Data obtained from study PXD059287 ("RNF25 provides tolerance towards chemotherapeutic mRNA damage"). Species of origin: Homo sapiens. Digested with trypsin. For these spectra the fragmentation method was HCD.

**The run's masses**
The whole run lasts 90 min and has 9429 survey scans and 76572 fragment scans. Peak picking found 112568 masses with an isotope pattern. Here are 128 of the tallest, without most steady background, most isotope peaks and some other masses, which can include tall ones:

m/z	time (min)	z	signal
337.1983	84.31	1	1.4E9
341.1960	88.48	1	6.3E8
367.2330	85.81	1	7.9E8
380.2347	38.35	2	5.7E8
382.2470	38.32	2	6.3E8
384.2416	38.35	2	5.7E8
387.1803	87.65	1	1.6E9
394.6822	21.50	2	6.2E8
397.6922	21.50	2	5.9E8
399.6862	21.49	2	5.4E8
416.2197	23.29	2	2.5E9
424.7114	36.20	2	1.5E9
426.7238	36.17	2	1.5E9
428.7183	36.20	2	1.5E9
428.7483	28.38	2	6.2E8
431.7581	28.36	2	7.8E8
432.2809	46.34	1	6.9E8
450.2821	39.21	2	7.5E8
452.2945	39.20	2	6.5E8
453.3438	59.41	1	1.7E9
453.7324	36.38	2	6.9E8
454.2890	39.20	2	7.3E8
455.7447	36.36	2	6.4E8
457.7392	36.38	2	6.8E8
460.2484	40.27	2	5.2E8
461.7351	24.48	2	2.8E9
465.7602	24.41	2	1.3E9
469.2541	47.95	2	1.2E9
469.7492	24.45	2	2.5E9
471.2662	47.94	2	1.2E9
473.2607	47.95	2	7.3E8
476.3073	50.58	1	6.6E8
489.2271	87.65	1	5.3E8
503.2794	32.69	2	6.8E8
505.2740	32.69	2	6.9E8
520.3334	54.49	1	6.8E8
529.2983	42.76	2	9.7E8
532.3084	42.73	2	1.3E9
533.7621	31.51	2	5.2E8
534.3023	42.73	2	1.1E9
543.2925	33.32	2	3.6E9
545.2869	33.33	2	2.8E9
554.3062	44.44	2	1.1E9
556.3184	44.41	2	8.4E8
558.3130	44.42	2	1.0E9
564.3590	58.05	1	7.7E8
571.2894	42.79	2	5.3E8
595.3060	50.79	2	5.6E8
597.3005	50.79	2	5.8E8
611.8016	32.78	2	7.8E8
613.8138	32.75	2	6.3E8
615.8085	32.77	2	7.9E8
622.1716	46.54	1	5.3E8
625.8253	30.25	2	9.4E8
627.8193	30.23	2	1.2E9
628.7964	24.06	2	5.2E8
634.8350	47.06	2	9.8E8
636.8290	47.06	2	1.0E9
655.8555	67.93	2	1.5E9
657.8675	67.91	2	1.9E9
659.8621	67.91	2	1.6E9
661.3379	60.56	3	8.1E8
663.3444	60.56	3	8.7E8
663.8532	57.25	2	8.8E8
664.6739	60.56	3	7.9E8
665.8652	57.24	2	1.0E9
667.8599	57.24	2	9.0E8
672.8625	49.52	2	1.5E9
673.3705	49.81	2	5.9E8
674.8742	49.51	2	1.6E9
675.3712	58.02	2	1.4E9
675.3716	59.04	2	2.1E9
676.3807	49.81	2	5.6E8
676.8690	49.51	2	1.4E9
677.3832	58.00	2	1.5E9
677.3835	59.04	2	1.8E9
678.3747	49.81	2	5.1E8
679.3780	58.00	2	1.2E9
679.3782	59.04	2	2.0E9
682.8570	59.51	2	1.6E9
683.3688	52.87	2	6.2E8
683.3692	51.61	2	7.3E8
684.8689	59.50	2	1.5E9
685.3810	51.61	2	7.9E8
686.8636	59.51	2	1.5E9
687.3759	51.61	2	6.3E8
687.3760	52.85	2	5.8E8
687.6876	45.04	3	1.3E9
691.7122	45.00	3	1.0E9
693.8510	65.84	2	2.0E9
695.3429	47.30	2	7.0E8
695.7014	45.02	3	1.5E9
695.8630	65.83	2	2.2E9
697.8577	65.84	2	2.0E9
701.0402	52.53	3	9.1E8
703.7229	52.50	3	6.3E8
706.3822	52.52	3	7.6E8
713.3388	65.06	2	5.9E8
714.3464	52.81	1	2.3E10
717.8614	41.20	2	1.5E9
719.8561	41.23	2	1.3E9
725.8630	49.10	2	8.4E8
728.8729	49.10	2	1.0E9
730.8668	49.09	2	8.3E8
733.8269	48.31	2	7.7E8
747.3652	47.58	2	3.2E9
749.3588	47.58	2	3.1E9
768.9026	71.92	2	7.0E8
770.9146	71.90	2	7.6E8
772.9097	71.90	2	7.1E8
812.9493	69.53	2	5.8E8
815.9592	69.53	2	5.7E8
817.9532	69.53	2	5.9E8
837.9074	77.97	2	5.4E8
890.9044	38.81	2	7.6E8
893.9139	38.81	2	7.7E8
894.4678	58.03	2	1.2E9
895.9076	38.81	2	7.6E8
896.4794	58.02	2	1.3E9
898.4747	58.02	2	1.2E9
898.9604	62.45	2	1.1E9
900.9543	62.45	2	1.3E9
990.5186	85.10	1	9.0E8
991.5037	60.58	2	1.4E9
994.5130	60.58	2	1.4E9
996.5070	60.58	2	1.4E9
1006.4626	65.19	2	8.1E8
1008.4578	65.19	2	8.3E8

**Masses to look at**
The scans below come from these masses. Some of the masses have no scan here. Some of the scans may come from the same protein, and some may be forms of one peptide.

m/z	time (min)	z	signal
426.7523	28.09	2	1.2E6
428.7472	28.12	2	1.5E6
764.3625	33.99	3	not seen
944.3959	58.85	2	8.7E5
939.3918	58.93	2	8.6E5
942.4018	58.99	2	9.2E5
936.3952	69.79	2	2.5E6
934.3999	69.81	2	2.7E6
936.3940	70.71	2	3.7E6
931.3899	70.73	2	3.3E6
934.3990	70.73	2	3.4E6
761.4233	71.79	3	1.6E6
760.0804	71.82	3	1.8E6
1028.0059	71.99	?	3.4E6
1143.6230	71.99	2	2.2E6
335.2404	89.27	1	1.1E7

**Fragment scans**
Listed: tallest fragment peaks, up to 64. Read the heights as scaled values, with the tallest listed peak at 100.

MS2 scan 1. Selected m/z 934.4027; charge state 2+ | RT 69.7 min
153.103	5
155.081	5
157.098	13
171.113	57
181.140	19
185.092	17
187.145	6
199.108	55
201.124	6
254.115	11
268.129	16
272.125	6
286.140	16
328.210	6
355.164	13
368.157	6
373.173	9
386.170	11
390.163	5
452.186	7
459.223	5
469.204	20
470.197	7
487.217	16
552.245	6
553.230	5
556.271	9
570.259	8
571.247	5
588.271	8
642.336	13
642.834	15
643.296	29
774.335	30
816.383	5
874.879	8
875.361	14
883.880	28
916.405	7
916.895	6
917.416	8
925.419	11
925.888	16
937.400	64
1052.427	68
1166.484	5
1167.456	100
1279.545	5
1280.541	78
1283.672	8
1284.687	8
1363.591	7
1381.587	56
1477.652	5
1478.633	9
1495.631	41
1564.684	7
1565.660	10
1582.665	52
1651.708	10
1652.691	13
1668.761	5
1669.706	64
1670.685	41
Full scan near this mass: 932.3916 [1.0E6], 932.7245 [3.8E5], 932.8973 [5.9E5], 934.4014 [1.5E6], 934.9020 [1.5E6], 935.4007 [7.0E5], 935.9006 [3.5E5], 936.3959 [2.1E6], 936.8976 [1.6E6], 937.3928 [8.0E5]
What each peak is: y1 +R[+6.0201] 181.140, y2 +F 328.210, y3 +C[+125.0477] 556.271, y4 +S 643.296, y5 +M 774.335, y6 +Y 937.400, y7 +D 1052.427, y8 +D 1167.456, y9 +L 1280.541, y10 +T 1381.587, y11 +N 1495.631, y12 +S 1582.665, y13 +S 1669.706, y14 2+ +P 883.880, b2 +TP 199.108, b3 +S 286.140, b4 +S 373.173, b5 +N 487.217, b6 +T 588.271, b8 +LD 816.383, y10-H2O 1363.591, y14-H2O 2+ 874.879, y14-NH3 2+ 875.361, b3-H2O 268.129, b4-H2O 355.164, b5-H2O 469.204, b6-H2O 570.259, a2 171.113, a5 459.223, precursor-NH3 2+ 925.888, int. PS-CO 157.098, int. PS 185.092, int. PSS-H2O 254.115, int. PSS 272.125, int. PSSN 386.170, int. SSNT 390.163
Putative peptide: TPSSNTLDDYMSC[+125.0477]FR[+6.0201]
Posterior probability: 0.90
Source protein: Dual specificity protein kinase TTK (TTK, P33981)

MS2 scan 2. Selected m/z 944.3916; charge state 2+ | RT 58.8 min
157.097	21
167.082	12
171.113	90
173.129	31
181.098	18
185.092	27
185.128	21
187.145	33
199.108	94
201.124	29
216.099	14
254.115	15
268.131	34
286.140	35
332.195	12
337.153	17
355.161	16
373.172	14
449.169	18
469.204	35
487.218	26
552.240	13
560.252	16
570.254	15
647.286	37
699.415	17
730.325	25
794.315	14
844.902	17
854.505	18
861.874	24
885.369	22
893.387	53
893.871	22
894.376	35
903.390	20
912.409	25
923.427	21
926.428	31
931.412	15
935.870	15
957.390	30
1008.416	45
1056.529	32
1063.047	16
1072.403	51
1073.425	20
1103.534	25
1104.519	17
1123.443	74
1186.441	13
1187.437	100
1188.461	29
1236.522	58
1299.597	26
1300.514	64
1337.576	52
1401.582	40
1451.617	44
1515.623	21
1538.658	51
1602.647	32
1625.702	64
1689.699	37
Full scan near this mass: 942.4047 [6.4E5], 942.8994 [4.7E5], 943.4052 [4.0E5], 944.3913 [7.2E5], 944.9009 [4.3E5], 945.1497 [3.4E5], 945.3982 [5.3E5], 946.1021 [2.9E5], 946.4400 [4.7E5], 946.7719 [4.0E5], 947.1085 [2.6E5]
Against scan 1, this peptide measures about 19.98 Da heavier. Shared peaks include that scan's b2, b3, b4 and b5. Moved by the same mass: that scan's y5 to 794.315, y6 to 957.390, y7 to 1072.403, y8 to 1187.437, y9 to 1300.514.
What each peak is: y1 +R[+10.0083] 185.128, y2 +F 332.195, y3 +C[+125.0477] 560.252, y4 +S 647.286, y5 +M[+15.9949] 794.315, y6 +Y 957.390, y7 +D 1072.403, y8 +D 1187.437, y9 +L 1300.514, y10 +T 1401.582, y11 +N 1515.623, y12 +S 1602.647, y13 +S 1689.699, y14 2+ +P 893.871, b2 +TP 199.108, b3 +S 286.140, b4 +S 373.172, b5 +N 487.218, b9 931.412, y5-CH4SO 730.325, y6-CH4SO 893.387, y7-CH4SO 1008.416, y8-CH4SO 1123.443, y9-CH4SO 1236.522, y10-CH4SO 1337.576, y11-CH4SO 1451.617, y12-CH4SO 1538.658, y14-CH4SO 2+ 861.874, y14-NH3 2+ 885.369, b2-H2O 181.098, b3-H2O 268.131, b4-H2O 355.161, b5-H2O 469.204, b6-H2O 570.254, a2 171.113, precursor-NH3 2+ 935.870, int. PS-CO 157.097, int. PS-H2O 167.082, int. PS 185.092, int. NT 216.099, y14 2+ isotope 894.376
Putative peptide: TPSSNTLDDYM[+15.9949]SC[+125.0477]FR[+10.0083]
Posterior probability: 0.90
Source protein: Dual specificity protein kinase TTK (TTK, P33981)

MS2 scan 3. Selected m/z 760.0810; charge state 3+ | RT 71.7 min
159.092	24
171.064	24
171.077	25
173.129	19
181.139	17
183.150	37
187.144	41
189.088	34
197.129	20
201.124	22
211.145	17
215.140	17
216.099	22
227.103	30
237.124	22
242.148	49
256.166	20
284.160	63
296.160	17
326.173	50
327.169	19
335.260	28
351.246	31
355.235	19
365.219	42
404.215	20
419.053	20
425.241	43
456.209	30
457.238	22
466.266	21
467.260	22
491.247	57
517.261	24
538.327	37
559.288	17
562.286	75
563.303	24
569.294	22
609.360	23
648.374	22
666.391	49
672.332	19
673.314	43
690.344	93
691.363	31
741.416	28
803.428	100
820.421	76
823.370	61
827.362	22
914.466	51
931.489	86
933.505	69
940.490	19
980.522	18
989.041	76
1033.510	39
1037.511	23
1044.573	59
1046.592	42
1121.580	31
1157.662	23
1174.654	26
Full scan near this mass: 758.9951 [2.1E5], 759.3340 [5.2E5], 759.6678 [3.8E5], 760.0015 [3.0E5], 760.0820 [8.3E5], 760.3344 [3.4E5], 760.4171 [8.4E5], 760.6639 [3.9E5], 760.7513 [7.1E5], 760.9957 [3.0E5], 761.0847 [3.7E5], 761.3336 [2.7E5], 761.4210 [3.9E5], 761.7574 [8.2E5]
What each peak is: y3 +QEK 404.215, y4 +S 491.247, y5 +A 562.286, y6 +Q 690.344, y7 +I 803.428, y8 +Q 931.489, y9 +L 1044.573, y10 +L 1157.662, y18 2+ 989.041, b2 +TS 189.088, b7 666.391, b11 1121.580, y4-H2O 2+ 237.124, y6-H2O 672.332, y6-NH3 673.314, y8-NH3 914.466, y8-H2O 2+ 457.238, y18-NH3 2+ 980.522, b2-H2O 171.077, b3-H2O 284.160, b7-H2O 648.374, int. SL-CO 173.129, int. LP-CO 183.150, int. SL 201.124, int. LP 211.145, int. SQ 216.099, int. LQ 242.148, int. PTQ 327.169, int. LLQ 355.235, int. LPPG 365.219, int. PTQE 456.209, int. PGLPT 466.266, int. PTQEL 569.294
Putative peptide: TSLPPGLPTQELLQIQASQEK
Posterior probability: 0.99
Source protein: HAUS augmin-like complex subunit 5 (HAUS5, O94927)

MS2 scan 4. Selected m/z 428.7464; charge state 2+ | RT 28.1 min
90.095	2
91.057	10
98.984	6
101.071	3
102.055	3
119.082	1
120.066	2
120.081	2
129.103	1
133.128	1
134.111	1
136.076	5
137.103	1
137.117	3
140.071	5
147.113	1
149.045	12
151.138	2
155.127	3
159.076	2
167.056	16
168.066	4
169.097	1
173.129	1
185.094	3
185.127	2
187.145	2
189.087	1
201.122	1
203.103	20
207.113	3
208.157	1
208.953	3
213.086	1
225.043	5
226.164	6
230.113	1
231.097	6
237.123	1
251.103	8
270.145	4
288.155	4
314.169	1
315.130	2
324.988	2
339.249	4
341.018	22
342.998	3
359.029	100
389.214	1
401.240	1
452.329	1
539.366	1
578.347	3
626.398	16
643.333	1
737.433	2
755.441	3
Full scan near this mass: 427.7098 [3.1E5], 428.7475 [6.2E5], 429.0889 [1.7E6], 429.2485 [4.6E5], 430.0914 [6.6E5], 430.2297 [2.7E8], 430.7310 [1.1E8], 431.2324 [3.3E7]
What each peak is: y1 +K(+8.01) 155.127, y2 +A 226.164, y3 +L 339.249, y4 +L 452.329, y5 +S 539.366, y6 +S 626.398, y7 +E 755.441, b2 +TE 231.097, y1-H2O 137.117, y7-H2O 737.433, b2-H2O 213.086, a2 203.103, imm(E) 102.055
Putative peptide: TESSLLAK(+8.01)
Posterior probability: 0.99
Source protein: Dual specificity protein kinase TTK (TTK, P33981)

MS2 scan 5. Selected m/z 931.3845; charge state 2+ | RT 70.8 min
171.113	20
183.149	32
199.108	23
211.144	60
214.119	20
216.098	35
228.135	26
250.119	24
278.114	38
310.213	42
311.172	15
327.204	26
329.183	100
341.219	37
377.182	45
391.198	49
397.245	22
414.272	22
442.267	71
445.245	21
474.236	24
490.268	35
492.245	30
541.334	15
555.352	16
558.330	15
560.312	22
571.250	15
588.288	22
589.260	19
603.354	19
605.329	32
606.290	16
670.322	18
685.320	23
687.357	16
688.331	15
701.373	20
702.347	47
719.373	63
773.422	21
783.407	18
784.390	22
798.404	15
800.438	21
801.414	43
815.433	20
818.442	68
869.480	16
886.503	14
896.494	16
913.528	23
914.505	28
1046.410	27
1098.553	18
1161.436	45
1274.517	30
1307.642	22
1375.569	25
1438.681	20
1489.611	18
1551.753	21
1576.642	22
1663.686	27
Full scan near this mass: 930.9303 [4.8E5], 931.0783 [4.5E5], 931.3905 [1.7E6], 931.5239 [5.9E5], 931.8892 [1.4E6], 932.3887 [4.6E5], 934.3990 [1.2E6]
Against scan 1, this peptide measures about 6.04 Da lighter. The peaks in common include that scan's b2. Shifted by that mass: that scan's y7 to 1046.410, y8 to 1161.436, y9 to 1274.517, y10 to 1375.569, y11 to 1489.611.
What each peak is: y7 1046.410, y8 +D 1161.436, y9 +L 1274.517, y10 +T 1375.569, y11 +N 1489.611, y12 +S 1576.642, y13 +S 1663.686, b2 +TP 199.108, a2 171.113
Putative peptide: TPSSNTLDDYMSC[+125.0477]FR
Posterior probability: 0.90
Source protein: Dual specificity protein kinase TTK (TTK, P33981)

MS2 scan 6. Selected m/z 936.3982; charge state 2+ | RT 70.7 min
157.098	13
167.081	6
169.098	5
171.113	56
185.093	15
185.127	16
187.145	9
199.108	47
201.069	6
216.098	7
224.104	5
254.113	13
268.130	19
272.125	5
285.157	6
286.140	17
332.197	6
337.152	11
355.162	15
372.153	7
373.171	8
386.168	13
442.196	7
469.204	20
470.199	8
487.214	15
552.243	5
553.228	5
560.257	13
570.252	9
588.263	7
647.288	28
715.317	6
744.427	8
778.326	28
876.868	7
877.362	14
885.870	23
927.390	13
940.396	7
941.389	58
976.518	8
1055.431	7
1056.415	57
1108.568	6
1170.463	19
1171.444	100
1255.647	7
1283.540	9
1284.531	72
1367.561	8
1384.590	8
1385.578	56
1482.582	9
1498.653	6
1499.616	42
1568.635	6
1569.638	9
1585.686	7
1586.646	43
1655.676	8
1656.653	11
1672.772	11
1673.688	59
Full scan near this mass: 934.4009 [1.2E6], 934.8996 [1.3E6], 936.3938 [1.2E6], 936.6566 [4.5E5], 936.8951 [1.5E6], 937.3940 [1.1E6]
Compared with scan 5, this peptide measures about 10.03 Da heavier. Shared peaks include scan 5's b2. Shifted by that mass: that scan's y7 to 1056.415, y8 to 1171.444, y9 to 1284.531, y10 to 1385.578, y11 to 1499.616.
What each peak is: y1 +R[+10.0083] 185.127, y2 +F 332.197, y3 +C[+125.0477] 560.257, y4 +S 647.288, y5 +M 778.326, y6 +Y 941.389, y7 +D 1056.415, y8 +D 1171.444, y9 +L 1284.531, y10 +T 1385.578, y11 +N 1499.616, y12 +S 1586.646, y13 +S 1673.688, y14 2+ +P 885.870, b2 +TP 199.108, b3 +S 286.140, b4 +S 373.171, b5 +N 487.214, b6 +T 588.263, y10-H2O 1367.561, y11-NH3 1482.582, y12-H2O 1568.635, y12-NH3 1569.638, y13-H2O 1655.676, y13-NH3 1656.653, y14-H2O 2+ 876.868, y14-NH3 2+ 877.362, b3-H2O 268.130, b4-H2O 355.162, b5-H2O 469.204, b6-H2O 570.252, a2 171.113, precursor-H2O 2+ 927.390, int. PS-CO 157.098, int. PS-H2O 167.081, int. PS 185.093, int. NT 216.098, int. PSS-H2O 254.113, int. PSS 272.125, int. PSSN 386.168
Putative peptide: TPSSNTLDDYMSC[+125.0477]FR[+10.0083]
Posterior probability: 0.90
Source protein: Dual specificity protein kinase TTK (TTK, P33981)

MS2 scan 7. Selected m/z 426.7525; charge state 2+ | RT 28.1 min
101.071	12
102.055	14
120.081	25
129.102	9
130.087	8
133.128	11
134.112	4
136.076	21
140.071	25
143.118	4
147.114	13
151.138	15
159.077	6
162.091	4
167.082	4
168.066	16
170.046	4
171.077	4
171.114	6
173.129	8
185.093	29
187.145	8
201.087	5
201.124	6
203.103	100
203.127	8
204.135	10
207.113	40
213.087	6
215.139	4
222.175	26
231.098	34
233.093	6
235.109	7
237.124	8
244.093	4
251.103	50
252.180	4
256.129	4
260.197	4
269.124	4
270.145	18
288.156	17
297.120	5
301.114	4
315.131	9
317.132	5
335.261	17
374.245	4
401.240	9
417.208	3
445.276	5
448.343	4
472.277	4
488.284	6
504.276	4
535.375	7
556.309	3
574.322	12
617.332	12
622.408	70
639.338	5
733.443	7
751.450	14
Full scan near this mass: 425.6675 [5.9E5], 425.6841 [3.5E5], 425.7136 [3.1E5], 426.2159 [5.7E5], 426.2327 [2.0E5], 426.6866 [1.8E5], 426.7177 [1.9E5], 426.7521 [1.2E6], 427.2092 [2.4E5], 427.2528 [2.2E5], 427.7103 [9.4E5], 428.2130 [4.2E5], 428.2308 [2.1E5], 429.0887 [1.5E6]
Against scan 4, this peptide measures about 3.99 Da lighter. Recurring here: that scan's b2. Shifted by that mass: that scan's y1 to 151.138, y2 to 222.175, y3 to 335.261, y4 to 448.343, y5 to 535.375.
What each peak is: y1 +K(+4.03) 151.138, y2 +A 222.175, y3 +L 335.261, y4 +L 448.343, y5 +S 535.375, y6 +S 622.408, y7 +E 751.450, b2 +TE 231.098, y1-H2O 133.128, y1-NH3 134.112, y7-H2O 733.443, b2-H2O 213.087, a2 203.103, int. SSL-H2O 270.145, int. SSL 288.156, int. SSLL 401.240, imm(E) 102.055
Putative peptide: TESSLLAK(+4.03)
Posterior probability: 0.99
Source protein: Dual specificity protein kinase TTK (TTK, P33981)

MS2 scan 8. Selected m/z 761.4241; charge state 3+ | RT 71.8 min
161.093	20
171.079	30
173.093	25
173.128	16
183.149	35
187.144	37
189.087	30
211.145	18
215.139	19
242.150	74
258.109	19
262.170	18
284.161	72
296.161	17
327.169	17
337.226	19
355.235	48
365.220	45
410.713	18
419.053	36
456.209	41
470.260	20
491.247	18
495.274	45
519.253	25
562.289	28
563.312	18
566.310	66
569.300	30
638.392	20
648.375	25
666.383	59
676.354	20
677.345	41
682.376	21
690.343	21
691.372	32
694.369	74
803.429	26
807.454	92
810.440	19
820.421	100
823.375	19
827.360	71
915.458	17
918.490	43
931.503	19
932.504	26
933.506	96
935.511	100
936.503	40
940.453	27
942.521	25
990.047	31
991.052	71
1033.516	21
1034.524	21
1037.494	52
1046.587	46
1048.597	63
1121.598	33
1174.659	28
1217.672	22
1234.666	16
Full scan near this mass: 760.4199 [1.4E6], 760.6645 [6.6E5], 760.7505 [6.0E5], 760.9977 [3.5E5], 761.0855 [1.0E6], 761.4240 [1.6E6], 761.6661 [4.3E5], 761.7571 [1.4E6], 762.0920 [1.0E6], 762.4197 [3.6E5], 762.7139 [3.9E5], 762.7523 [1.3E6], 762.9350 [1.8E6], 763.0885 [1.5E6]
Against scan 3, this peptide measures about 4.03 Da heavier. Recurring here: that scan's b2 and b7. Moved by the same mass: scan 3's y4 to 495.274, y5 to 566.310, y6 to 694.369, y7 to 807.454, y8 to 935.511.
What each peak is: y4 495.274, y5 +A 566.310, y6 +Q 694.369, y7 +I 807.454, y8 +Q 935.511, y9 +L 1048.597, y17 2+ 942.521, y18 2+ +P 991.052, b2 +TS 189.087, b7 666.383, b12 1234.666, y2-H2O 262.170, y6-H2O 676.354, y6-NH3 677.345, y8-NH3 918.490, b2-H2O 171.079, b3-H2O 284.161, b7-H2O 648.375, a2 161.093, a7 638.392, int. LP-CO 183.149, int. LP 211.145, int. LQ 242.150, int. QE 258.109, int. PTQ 327.169, int. LLQ 355.235, int. LPPG 365.220, int. PTQE 456.209, int. PTQELL 682.376
Putative peptide: TSLPPGLPTQELLQIQASQEK(+4.03)
Posterior probability: 0.99
Source protein: HAUS augmin-like complex subunit 5 (HAUS5, O94927)

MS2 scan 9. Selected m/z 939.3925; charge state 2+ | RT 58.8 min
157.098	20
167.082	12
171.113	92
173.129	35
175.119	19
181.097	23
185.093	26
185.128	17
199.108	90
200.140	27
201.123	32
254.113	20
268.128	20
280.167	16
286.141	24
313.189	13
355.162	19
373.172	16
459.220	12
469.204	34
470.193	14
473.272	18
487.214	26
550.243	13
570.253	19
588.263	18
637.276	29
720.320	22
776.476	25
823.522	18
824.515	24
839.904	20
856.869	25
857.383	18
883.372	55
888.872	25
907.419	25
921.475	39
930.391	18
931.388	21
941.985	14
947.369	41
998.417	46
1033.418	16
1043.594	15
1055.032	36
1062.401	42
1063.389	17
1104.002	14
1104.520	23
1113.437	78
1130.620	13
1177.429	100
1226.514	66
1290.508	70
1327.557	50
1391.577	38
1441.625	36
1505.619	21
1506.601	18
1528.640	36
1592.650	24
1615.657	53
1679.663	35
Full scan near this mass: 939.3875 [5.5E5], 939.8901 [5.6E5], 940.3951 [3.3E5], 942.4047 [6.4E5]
Compared with scan 2, this peptide measures about 10.00 Da lighter. Recurring here: that scan's b2, b3, b4 and b5. Moved by the same mass: that scan's y3 to 550.243, y4 to 637.276, y7 to 1062.401, y8 to 1177.429, y9 to 1290.508.
What each peak is: y1 +R 175.119, y3 +C[+125.0477]F 550.243, y4 +S 637.276, y6 +YM[+15.9949] 947.369, y7 +D 1062.401, y8 +D 1177.429, y9 +L 1290.508, y10 +T 1391.577, y11 +N 1505.619, y12 +S 1592.650, y13 +S 1679.663, y14 2+ +P 888.872, b2 +TP 199.108, b3 +S 286.141, b4 +S 373.172, b5 +N 487.214, b6 +T 588.263, b9 +LDD 931.388, y6-CH4SO 883.372, y8-CH4SO 1113.437, y9-CH4SO 1226.514, y10-CH4SO 1327.557, y12-CH4SO 1528.640, y14-CH4SO 2+ 856.869, b2-H2O 181.097, b3-H2O 268.128, b4-H2O 355.162, b5-H2O 469.204, b5-NH3 470.193, b6-H2O 570.253, a2 171.113, a5 459.220, precursor-H2O 2+ 930.391, int. PS-CO 157.098, int. PS-H2O 167.082, int. PS 185.093
Putative peptide: TPSSNTLDDYM[+15.9949]SC[+125.0477]FR
Posterior probability: 0.90
Source protein: Dual specificity protein kinase TTK (TTK, P33981)

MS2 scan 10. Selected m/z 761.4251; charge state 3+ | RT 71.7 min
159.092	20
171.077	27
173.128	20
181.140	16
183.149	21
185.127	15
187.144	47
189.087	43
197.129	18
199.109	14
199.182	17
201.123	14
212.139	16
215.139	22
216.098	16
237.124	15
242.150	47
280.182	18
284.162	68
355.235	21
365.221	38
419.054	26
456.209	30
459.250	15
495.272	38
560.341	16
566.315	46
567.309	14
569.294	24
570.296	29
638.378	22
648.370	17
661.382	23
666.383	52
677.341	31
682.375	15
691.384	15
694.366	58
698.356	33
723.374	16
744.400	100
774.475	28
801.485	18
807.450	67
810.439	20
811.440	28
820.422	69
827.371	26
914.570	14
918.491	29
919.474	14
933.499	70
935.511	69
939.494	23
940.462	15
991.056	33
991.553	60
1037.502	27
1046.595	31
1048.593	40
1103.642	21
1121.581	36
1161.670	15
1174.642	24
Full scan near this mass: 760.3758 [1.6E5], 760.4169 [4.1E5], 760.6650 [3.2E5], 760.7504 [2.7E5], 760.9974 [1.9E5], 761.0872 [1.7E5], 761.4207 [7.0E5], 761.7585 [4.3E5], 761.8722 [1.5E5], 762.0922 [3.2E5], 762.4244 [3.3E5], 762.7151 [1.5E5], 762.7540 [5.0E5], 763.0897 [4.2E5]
Same precursor as scan 8 and at about the same time. Recurring here: that scan's b7, y4, y5, y6, y7, y8, y9 and y18 2+.
What each peak is: y2 +EK(+4.03) 280.182, y4 +SQ 495.272, y5 +A 566.315, y6 +Q 694.366, y7 +I 807.450, y8 +Q 935.511, y9 +L 1048.593, y10 +L 1161.670, y18 2+ 991.056, b2 +TS 189.087, b7 666.383, b11 1121.581, y6-NH3 677.341, y8-NH3 918.491, y8-H2O 2+ 459.250, b2-H2O 171.077, b3-H2O 284.162, b7-H2O 648.370, int. SL-CO 173.128, int. PT 199.109, int. SL 201.123, int. SQ 216.098, int. LQ 242.150, int. LLQ 355.235, int. LPPG 365.221, int. PTQE 456.209, int. PTQEL 569.294, int. PTQELL 682.375, y18 2+ isotope 991.553
Putative peptide: TSLPPGLPTQELLQIQASQEK(+4.03)
Posterior probability: 0.99
Source protein: HAUS augmin-like complex subunit 5 (HAUS5, O94927)

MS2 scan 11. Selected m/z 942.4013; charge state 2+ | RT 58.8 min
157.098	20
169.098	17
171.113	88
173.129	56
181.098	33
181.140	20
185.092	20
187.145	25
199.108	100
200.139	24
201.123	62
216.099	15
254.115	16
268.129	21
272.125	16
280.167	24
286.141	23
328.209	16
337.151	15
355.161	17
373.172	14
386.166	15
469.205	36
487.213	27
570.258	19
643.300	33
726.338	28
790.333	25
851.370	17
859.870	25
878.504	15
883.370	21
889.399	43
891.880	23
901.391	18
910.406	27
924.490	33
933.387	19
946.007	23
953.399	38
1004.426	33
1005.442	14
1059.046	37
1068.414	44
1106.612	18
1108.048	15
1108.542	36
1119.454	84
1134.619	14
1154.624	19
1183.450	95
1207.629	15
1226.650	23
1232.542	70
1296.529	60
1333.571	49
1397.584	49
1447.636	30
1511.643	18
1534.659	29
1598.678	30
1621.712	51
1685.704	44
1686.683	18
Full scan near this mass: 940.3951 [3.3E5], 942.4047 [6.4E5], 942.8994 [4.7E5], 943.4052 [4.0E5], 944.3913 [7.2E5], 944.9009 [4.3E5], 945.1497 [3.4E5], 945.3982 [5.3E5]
Relative to scan 9, this peptide measures about 6.02 Da heavier. The peaks in common include that scan's b2, b3, b4 and b5. Shifted by that mass: that scan's y1 to 181.140, y4 to 643.300, y6 to 953.399, y7 to 1068.414, y8 to 1183.450.
What each peak is: y1 +R[+6.0201] 181.140, y2 +F 328.209, y4 +SC[+125.0477] 643.300, y5 +M[+15.9949] 790.333, y6 +Y 953.399, y7 +D 1068.414, y8 +D 1183.450, y9 +L 1296.529, y10 +T 1397.584, y11 +N 1511.643, y12 +S 1598.678, y13 +S 1685.704, y14 2+ +P 891.880, b2 +TP 199.108, b3 +S 286.141, b4 +S 373.172, b5 +N 487.213, y5-CH4SO 726.338, y6-CH4SO 889.399, y7-CH4SO 1004.426, y8-CH4SO 1119.454, y9-CH4SO 1232.542, y11-CH4SO 1447.636, y12-CH4SO 1534.659, y14-NH3 2+ 883.370, b2-H2O 181.098, b3-H2O 268.129, b4-H2O 355.161, b5-H2O 469.205, b6-H2O 570.258, a2 171.113, precursor-CH4SO 2+ 910.406, precursor-H2O 2+ 933.387, int. PS-CO 157.098, int. PS 185.092, int. NT 216.099, int. PSS-H2O 254.115, int. PSS 272.125, int. PSSN 386.166
Putative peptide: TPSSNTLDDYM[+15.9949]SC[+125.0477]FR[+6.0201]
Posterior probability: 0.90
Source protein: Dual specificity protein kinase TTK (TTK, P33981)

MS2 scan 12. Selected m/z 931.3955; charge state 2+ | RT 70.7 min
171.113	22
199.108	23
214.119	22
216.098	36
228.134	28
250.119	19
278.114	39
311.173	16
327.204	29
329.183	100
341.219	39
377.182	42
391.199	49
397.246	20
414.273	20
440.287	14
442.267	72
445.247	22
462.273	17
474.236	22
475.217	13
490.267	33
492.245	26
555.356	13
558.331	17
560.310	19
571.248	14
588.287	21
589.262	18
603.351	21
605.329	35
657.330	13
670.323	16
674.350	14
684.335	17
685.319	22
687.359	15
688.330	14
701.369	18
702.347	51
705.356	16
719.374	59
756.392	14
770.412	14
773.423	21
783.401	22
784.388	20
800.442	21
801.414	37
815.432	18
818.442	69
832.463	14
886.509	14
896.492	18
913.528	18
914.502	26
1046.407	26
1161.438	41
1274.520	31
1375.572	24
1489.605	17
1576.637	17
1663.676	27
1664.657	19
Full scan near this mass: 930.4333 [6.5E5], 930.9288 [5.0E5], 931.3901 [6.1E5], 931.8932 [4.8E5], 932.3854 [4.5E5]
Same precursor as scan 5 and at about the same time. Recurring here: scan 5's b2, y7, y8, y9, y10, y11, y12 and y13.
What each peak is: y7 1046.407, y8 +D 1161.438, y9 +L 1274.520, y10 +T 1375.572, y11 +N 1489.605, y12 +S 1576.637, y13 +S 1663.676, b2 +TP 199.108, a2 171.113
Putative peptide: TPSSNTLDDYMSC[+125.0477]FR
Posterior probability: 0.90
Source protein: Dual specificity protein kinase TTK (TTK, P33981)

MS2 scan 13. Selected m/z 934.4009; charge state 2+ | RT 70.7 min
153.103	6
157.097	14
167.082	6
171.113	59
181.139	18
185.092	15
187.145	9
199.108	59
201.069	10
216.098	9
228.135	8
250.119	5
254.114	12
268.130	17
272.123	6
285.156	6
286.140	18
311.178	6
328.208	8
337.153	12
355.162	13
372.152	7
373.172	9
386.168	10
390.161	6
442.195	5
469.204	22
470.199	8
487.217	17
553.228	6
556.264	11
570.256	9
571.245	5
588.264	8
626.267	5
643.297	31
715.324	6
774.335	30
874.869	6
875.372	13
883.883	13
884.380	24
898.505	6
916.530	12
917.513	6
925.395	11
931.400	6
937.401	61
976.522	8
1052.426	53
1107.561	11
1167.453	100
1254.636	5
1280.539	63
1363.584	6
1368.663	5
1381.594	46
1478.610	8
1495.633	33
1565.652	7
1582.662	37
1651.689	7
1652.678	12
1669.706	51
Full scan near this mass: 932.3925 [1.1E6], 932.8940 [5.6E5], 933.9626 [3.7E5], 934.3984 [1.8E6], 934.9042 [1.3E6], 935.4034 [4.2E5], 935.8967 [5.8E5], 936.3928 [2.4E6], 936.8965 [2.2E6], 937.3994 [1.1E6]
Same precursor as scan 1. The peaks in common include that scan's y7, y8, y9, y10, y11, y12, y13 and y14 2+.
What each peak is: y1 +R[+6.0201] 181.139, y2 +F 328.208, y3 +C[+125.0477] 556.264, y4 +S 643.297, y5 +M 774.335, y6 +Y 937.401, y7 +D 1052.426, y8 +D 1167.453, y9 +L 1280.539, y10 +T 1381.594, y11 +N 1495.633, y12 +S 1582.662, y13 +S 1669.706, y14 2+ +P 883.883, b2 +TP 199.108, b3 +S 286.140, b4 +S 373.172, b5 +N 487.217, b6 +T 588.264, b9 +LDD 931.400, y2-NH3 311.178, y4-NH3 626.267, y10-H2O 1363.584, y11-NH3 1478.610, y13-H2O 1651.689, y13-NH3 1652.678, y14-H2O 2+ 874.869, y14-NH3 2+ 875.372, b3-H2O 268.130, b4-H2O 355.162, b5-H2O 469.204, b6-H2O 570.256, a2 171.113, precursor-H2O 2+ 925.395, int. PS-CO 157.097, int. PS-H2O 167.082, int. PS 185.092, int. NT 216.098, int. PSS-H2O 254.114, int. PSS 272.123, int. PSSN 386.168, int. SSNT 390.161, y14 2+ isotope 884.380
Putative peptide: TPSSNTLDDYMSC[+125.0477]FR[+6.0201]
Posterior probability: 0.90
Source protein: Dual specificity protein kinase TTK (TTK, P33981)

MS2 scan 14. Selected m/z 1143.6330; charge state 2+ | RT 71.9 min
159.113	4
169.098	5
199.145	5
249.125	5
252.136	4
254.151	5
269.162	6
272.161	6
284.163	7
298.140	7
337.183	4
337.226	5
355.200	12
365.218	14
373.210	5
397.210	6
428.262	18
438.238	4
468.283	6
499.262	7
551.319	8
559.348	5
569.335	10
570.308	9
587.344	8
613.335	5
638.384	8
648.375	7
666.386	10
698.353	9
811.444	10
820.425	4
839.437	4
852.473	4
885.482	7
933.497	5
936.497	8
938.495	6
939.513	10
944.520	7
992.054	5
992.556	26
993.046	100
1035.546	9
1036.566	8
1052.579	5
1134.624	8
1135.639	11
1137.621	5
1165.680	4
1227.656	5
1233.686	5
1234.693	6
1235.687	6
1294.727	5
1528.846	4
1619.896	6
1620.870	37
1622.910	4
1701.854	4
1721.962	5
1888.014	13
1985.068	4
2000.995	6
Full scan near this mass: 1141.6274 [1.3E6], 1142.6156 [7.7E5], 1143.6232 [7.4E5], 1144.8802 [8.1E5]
Relative to scan 3, this peptide measures about 8.03 Da heavier. Shared peaks include that scan's b7. Shifted by that mass, divided by the ion's charge: that scan's y5 to 570.308, y7 to 811.444, y8 to 939.513, y10 to 1165.680, y18 2+ to 993.046.
What each peak is: y4 499.262, y5 +A 570.308, y6 +Q 698.353, y7 +I 811.444, y8 +Q 939.513, y9 +L 1052.579, y10 +L 1165.680, y11 +E 1294.727, y14 +PTQ 1620.870, y17 +PGL 1888.014, y17 2+ 944.520, y18 +P 1985.068, y18 2+ 993.046, b7 666.386, b10 +PTQ 992.556, y9-NH3 1035.546, b3-H2O 284.163, b7-H2O 648.375, precursor-H2O 2+ 1134.624, int. PPG 252.136, int. LPPG 365.218
Putative peptide: TSLPPGLPTQELLQIQASQEK(+8.01)
Posterior probability: 0.99
Source protein: HAUS augmin-like complex subunit 5 (HAUS5, O94927)

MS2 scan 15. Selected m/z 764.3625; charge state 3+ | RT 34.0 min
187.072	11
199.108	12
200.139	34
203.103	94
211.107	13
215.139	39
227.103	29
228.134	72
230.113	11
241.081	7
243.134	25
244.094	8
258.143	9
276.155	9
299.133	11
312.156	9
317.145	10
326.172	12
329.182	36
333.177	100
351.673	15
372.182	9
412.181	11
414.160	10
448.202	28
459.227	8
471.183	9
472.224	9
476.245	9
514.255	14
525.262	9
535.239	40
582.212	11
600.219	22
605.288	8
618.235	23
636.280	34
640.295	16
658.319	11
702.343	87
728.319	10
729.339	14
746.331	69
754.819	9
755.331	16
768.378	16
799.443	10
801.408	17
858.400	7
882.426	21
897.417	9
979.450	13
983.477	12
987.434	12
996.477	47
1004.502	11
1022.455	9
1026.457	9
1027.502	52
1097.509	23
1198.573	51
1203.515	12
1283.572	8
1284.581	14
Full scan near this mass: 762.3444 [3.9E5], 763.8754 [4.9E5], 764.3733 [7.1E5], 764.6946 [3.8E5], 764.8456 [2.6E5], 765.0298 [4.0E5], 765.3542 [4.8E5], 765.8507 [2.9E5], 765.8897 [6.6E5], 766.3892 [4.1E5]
What each peak is: y4 476.245, y5 +E 605.288, y6 +P 702.343, y6 2+ 351.673, y7 +V 801.408, y9 +PE 1027.502, y9 2+ 514.255, b2 +LE 243.134, y2-NH3 258.143, y4-NH3 2+ 230.113, a2 215.139, int. PEV 326.172
Putative peptide: LEETK(+114.04)EYQEPEVPESNQK
Posterior probability: 0.90
Source protein: Dual specificity protein kinase TTK (TTK, P33981)

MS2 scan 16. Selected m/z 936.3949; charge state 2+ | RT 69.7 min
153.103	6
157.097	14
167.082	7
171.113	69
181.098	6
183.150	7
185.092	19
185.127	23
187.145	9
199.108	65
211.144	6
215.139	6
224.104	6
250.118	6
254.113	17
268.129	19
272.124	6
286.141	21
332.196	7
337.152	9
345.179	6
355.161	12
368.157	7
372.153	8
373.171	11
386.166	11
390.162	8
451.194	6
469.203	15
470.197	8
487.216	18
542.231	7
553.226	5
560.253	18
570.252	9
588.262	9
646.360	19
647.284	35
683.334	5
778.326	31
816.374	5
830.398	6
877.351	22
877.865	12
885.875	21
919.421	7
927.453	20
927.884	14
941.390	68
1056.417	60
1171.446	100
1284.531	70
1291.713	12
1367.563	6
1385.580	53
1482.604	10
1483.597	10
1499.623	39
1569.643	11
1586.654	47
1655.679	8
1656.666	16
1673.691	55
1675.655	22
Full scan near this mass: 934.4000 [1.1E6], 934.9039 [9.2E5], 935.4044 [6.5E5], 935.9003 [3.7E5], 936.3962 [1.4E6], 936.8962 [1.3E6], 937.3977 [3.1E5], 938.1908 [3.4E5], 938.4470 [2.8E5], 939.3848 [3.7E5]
The same precursor as scan 6. The peaks in common include scan 6's y7, y8, y9, y10, y11, y12, y13 and y14 2+.
What each peak is: y1 +R[+10.0083] 185.127, y2 +F 332.196, y3 +C[+125.0477] 560.253, y4 +S 647.284, y5 +M 778.326, y6 +Y 941.390, y7 +D 1056.417, y8 +D 1171.446, y9 +L 1284.531, y10 +T 1385.580, y11 +N 1499.623, y12 +S 1586.654, y13 +S 1673.691, y14 2+ +P 885.875, b2 +TP 199.108, b3 +S 286.141, b4 +S 373.171, b5 +N 487.216, b6 +T 588.262, b8 +LD 816.374, y10-H2O 1367.563, y11-NH3 1482.604, y13-H2O 1655.679, y13-NH3 1656.666, y14-NH3 2+ 877.351, b2-H2O 181.098, b3-H2O 268.129, b4-H2O 355.161, b5-H2O 469.203, b6-H2O 570.252, b7-H2O 683.334, a2 171.113, a4 345.179, precursor-NH3 2+ 927.884, int. PS-CO 157.097, int. PS-H2O 167.082, int. PS 185.092, int. TL-CO 187.145, int. TL 215.139, int. PSS-H2O 254.113, int. PSS 272.124, int. PSSN 386.166, int. SSNT 390.162, y11-NH3 isotope 1483.597
Putative peptide: TPSSNTLDDYMSC[+125.0477]FR[+10.0083]
Posterior probability: 0.90
Source protein: Dual specificity protein kinase TTK (TTK, P33981)

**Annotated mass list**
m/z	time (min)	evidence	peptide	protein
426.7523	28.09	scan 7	TESSLLAK(+4.03)	TTK
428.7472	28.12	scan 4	TESSLLAK(+8.01)	TTK
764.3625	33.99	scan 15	LEETK(+114.04)EYQEPEVPESNQK	TTK
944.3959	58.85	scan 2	TPSSNTLDDYM[+15.9949]SC[+125.0477]FR[+10.0083]	TTK
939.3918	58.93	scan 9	TPSSNTLDDYM[+15.9949]SC[+125.0477]FR	TTK
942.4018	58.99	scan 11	TPSSNTLDDYM[+15.9949]SC[+125.0477]FR[+6.0201]	TTK
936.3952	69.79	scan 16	TPSSNTLDDYMSC[+125.0477]FR[+10.0083]	TTK
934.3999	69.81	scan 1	TPSSNTLDDYMSC[+125.0477]FR[+6.0201]	TTK
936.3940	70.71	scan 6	TPSSNTLDDYMSC[+125.0477]FR[+10.0083]	TTK
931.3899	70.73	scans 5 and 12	TPSSNTLDDYMSC[+125.0477]FR	TTK
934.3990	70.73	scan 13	TPSSNTLDDYMSC[+125.0477]FR[+6.0201]	TTK
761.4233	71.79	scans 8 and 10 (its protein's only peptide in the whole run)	TSLPPGLPTQELLQIQASQEK(+4.03)	HAUS5 (rests on one peptide)
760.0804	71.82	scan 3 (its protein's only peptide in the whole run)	TSLPPGLPTQELLQIQASQEK	HAUS5 (rests on one peptide)
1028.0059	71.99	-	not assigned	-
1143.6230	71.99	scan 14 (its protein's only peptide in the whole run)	TSLPPGLPTQELLQIQASQEK(+8.01)	HAUS5 (rests on one peptide)
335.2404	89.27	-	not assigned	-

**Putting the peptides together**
- Scans 1, 2, 4, 5, 6, 7, 9, 11, 12, 13, 15 and 16: 3 peptides of Dual specificity protein kinase TTK (TTK, P33981). These scans cover residues 360-385 and 453-467 of its 857 residues.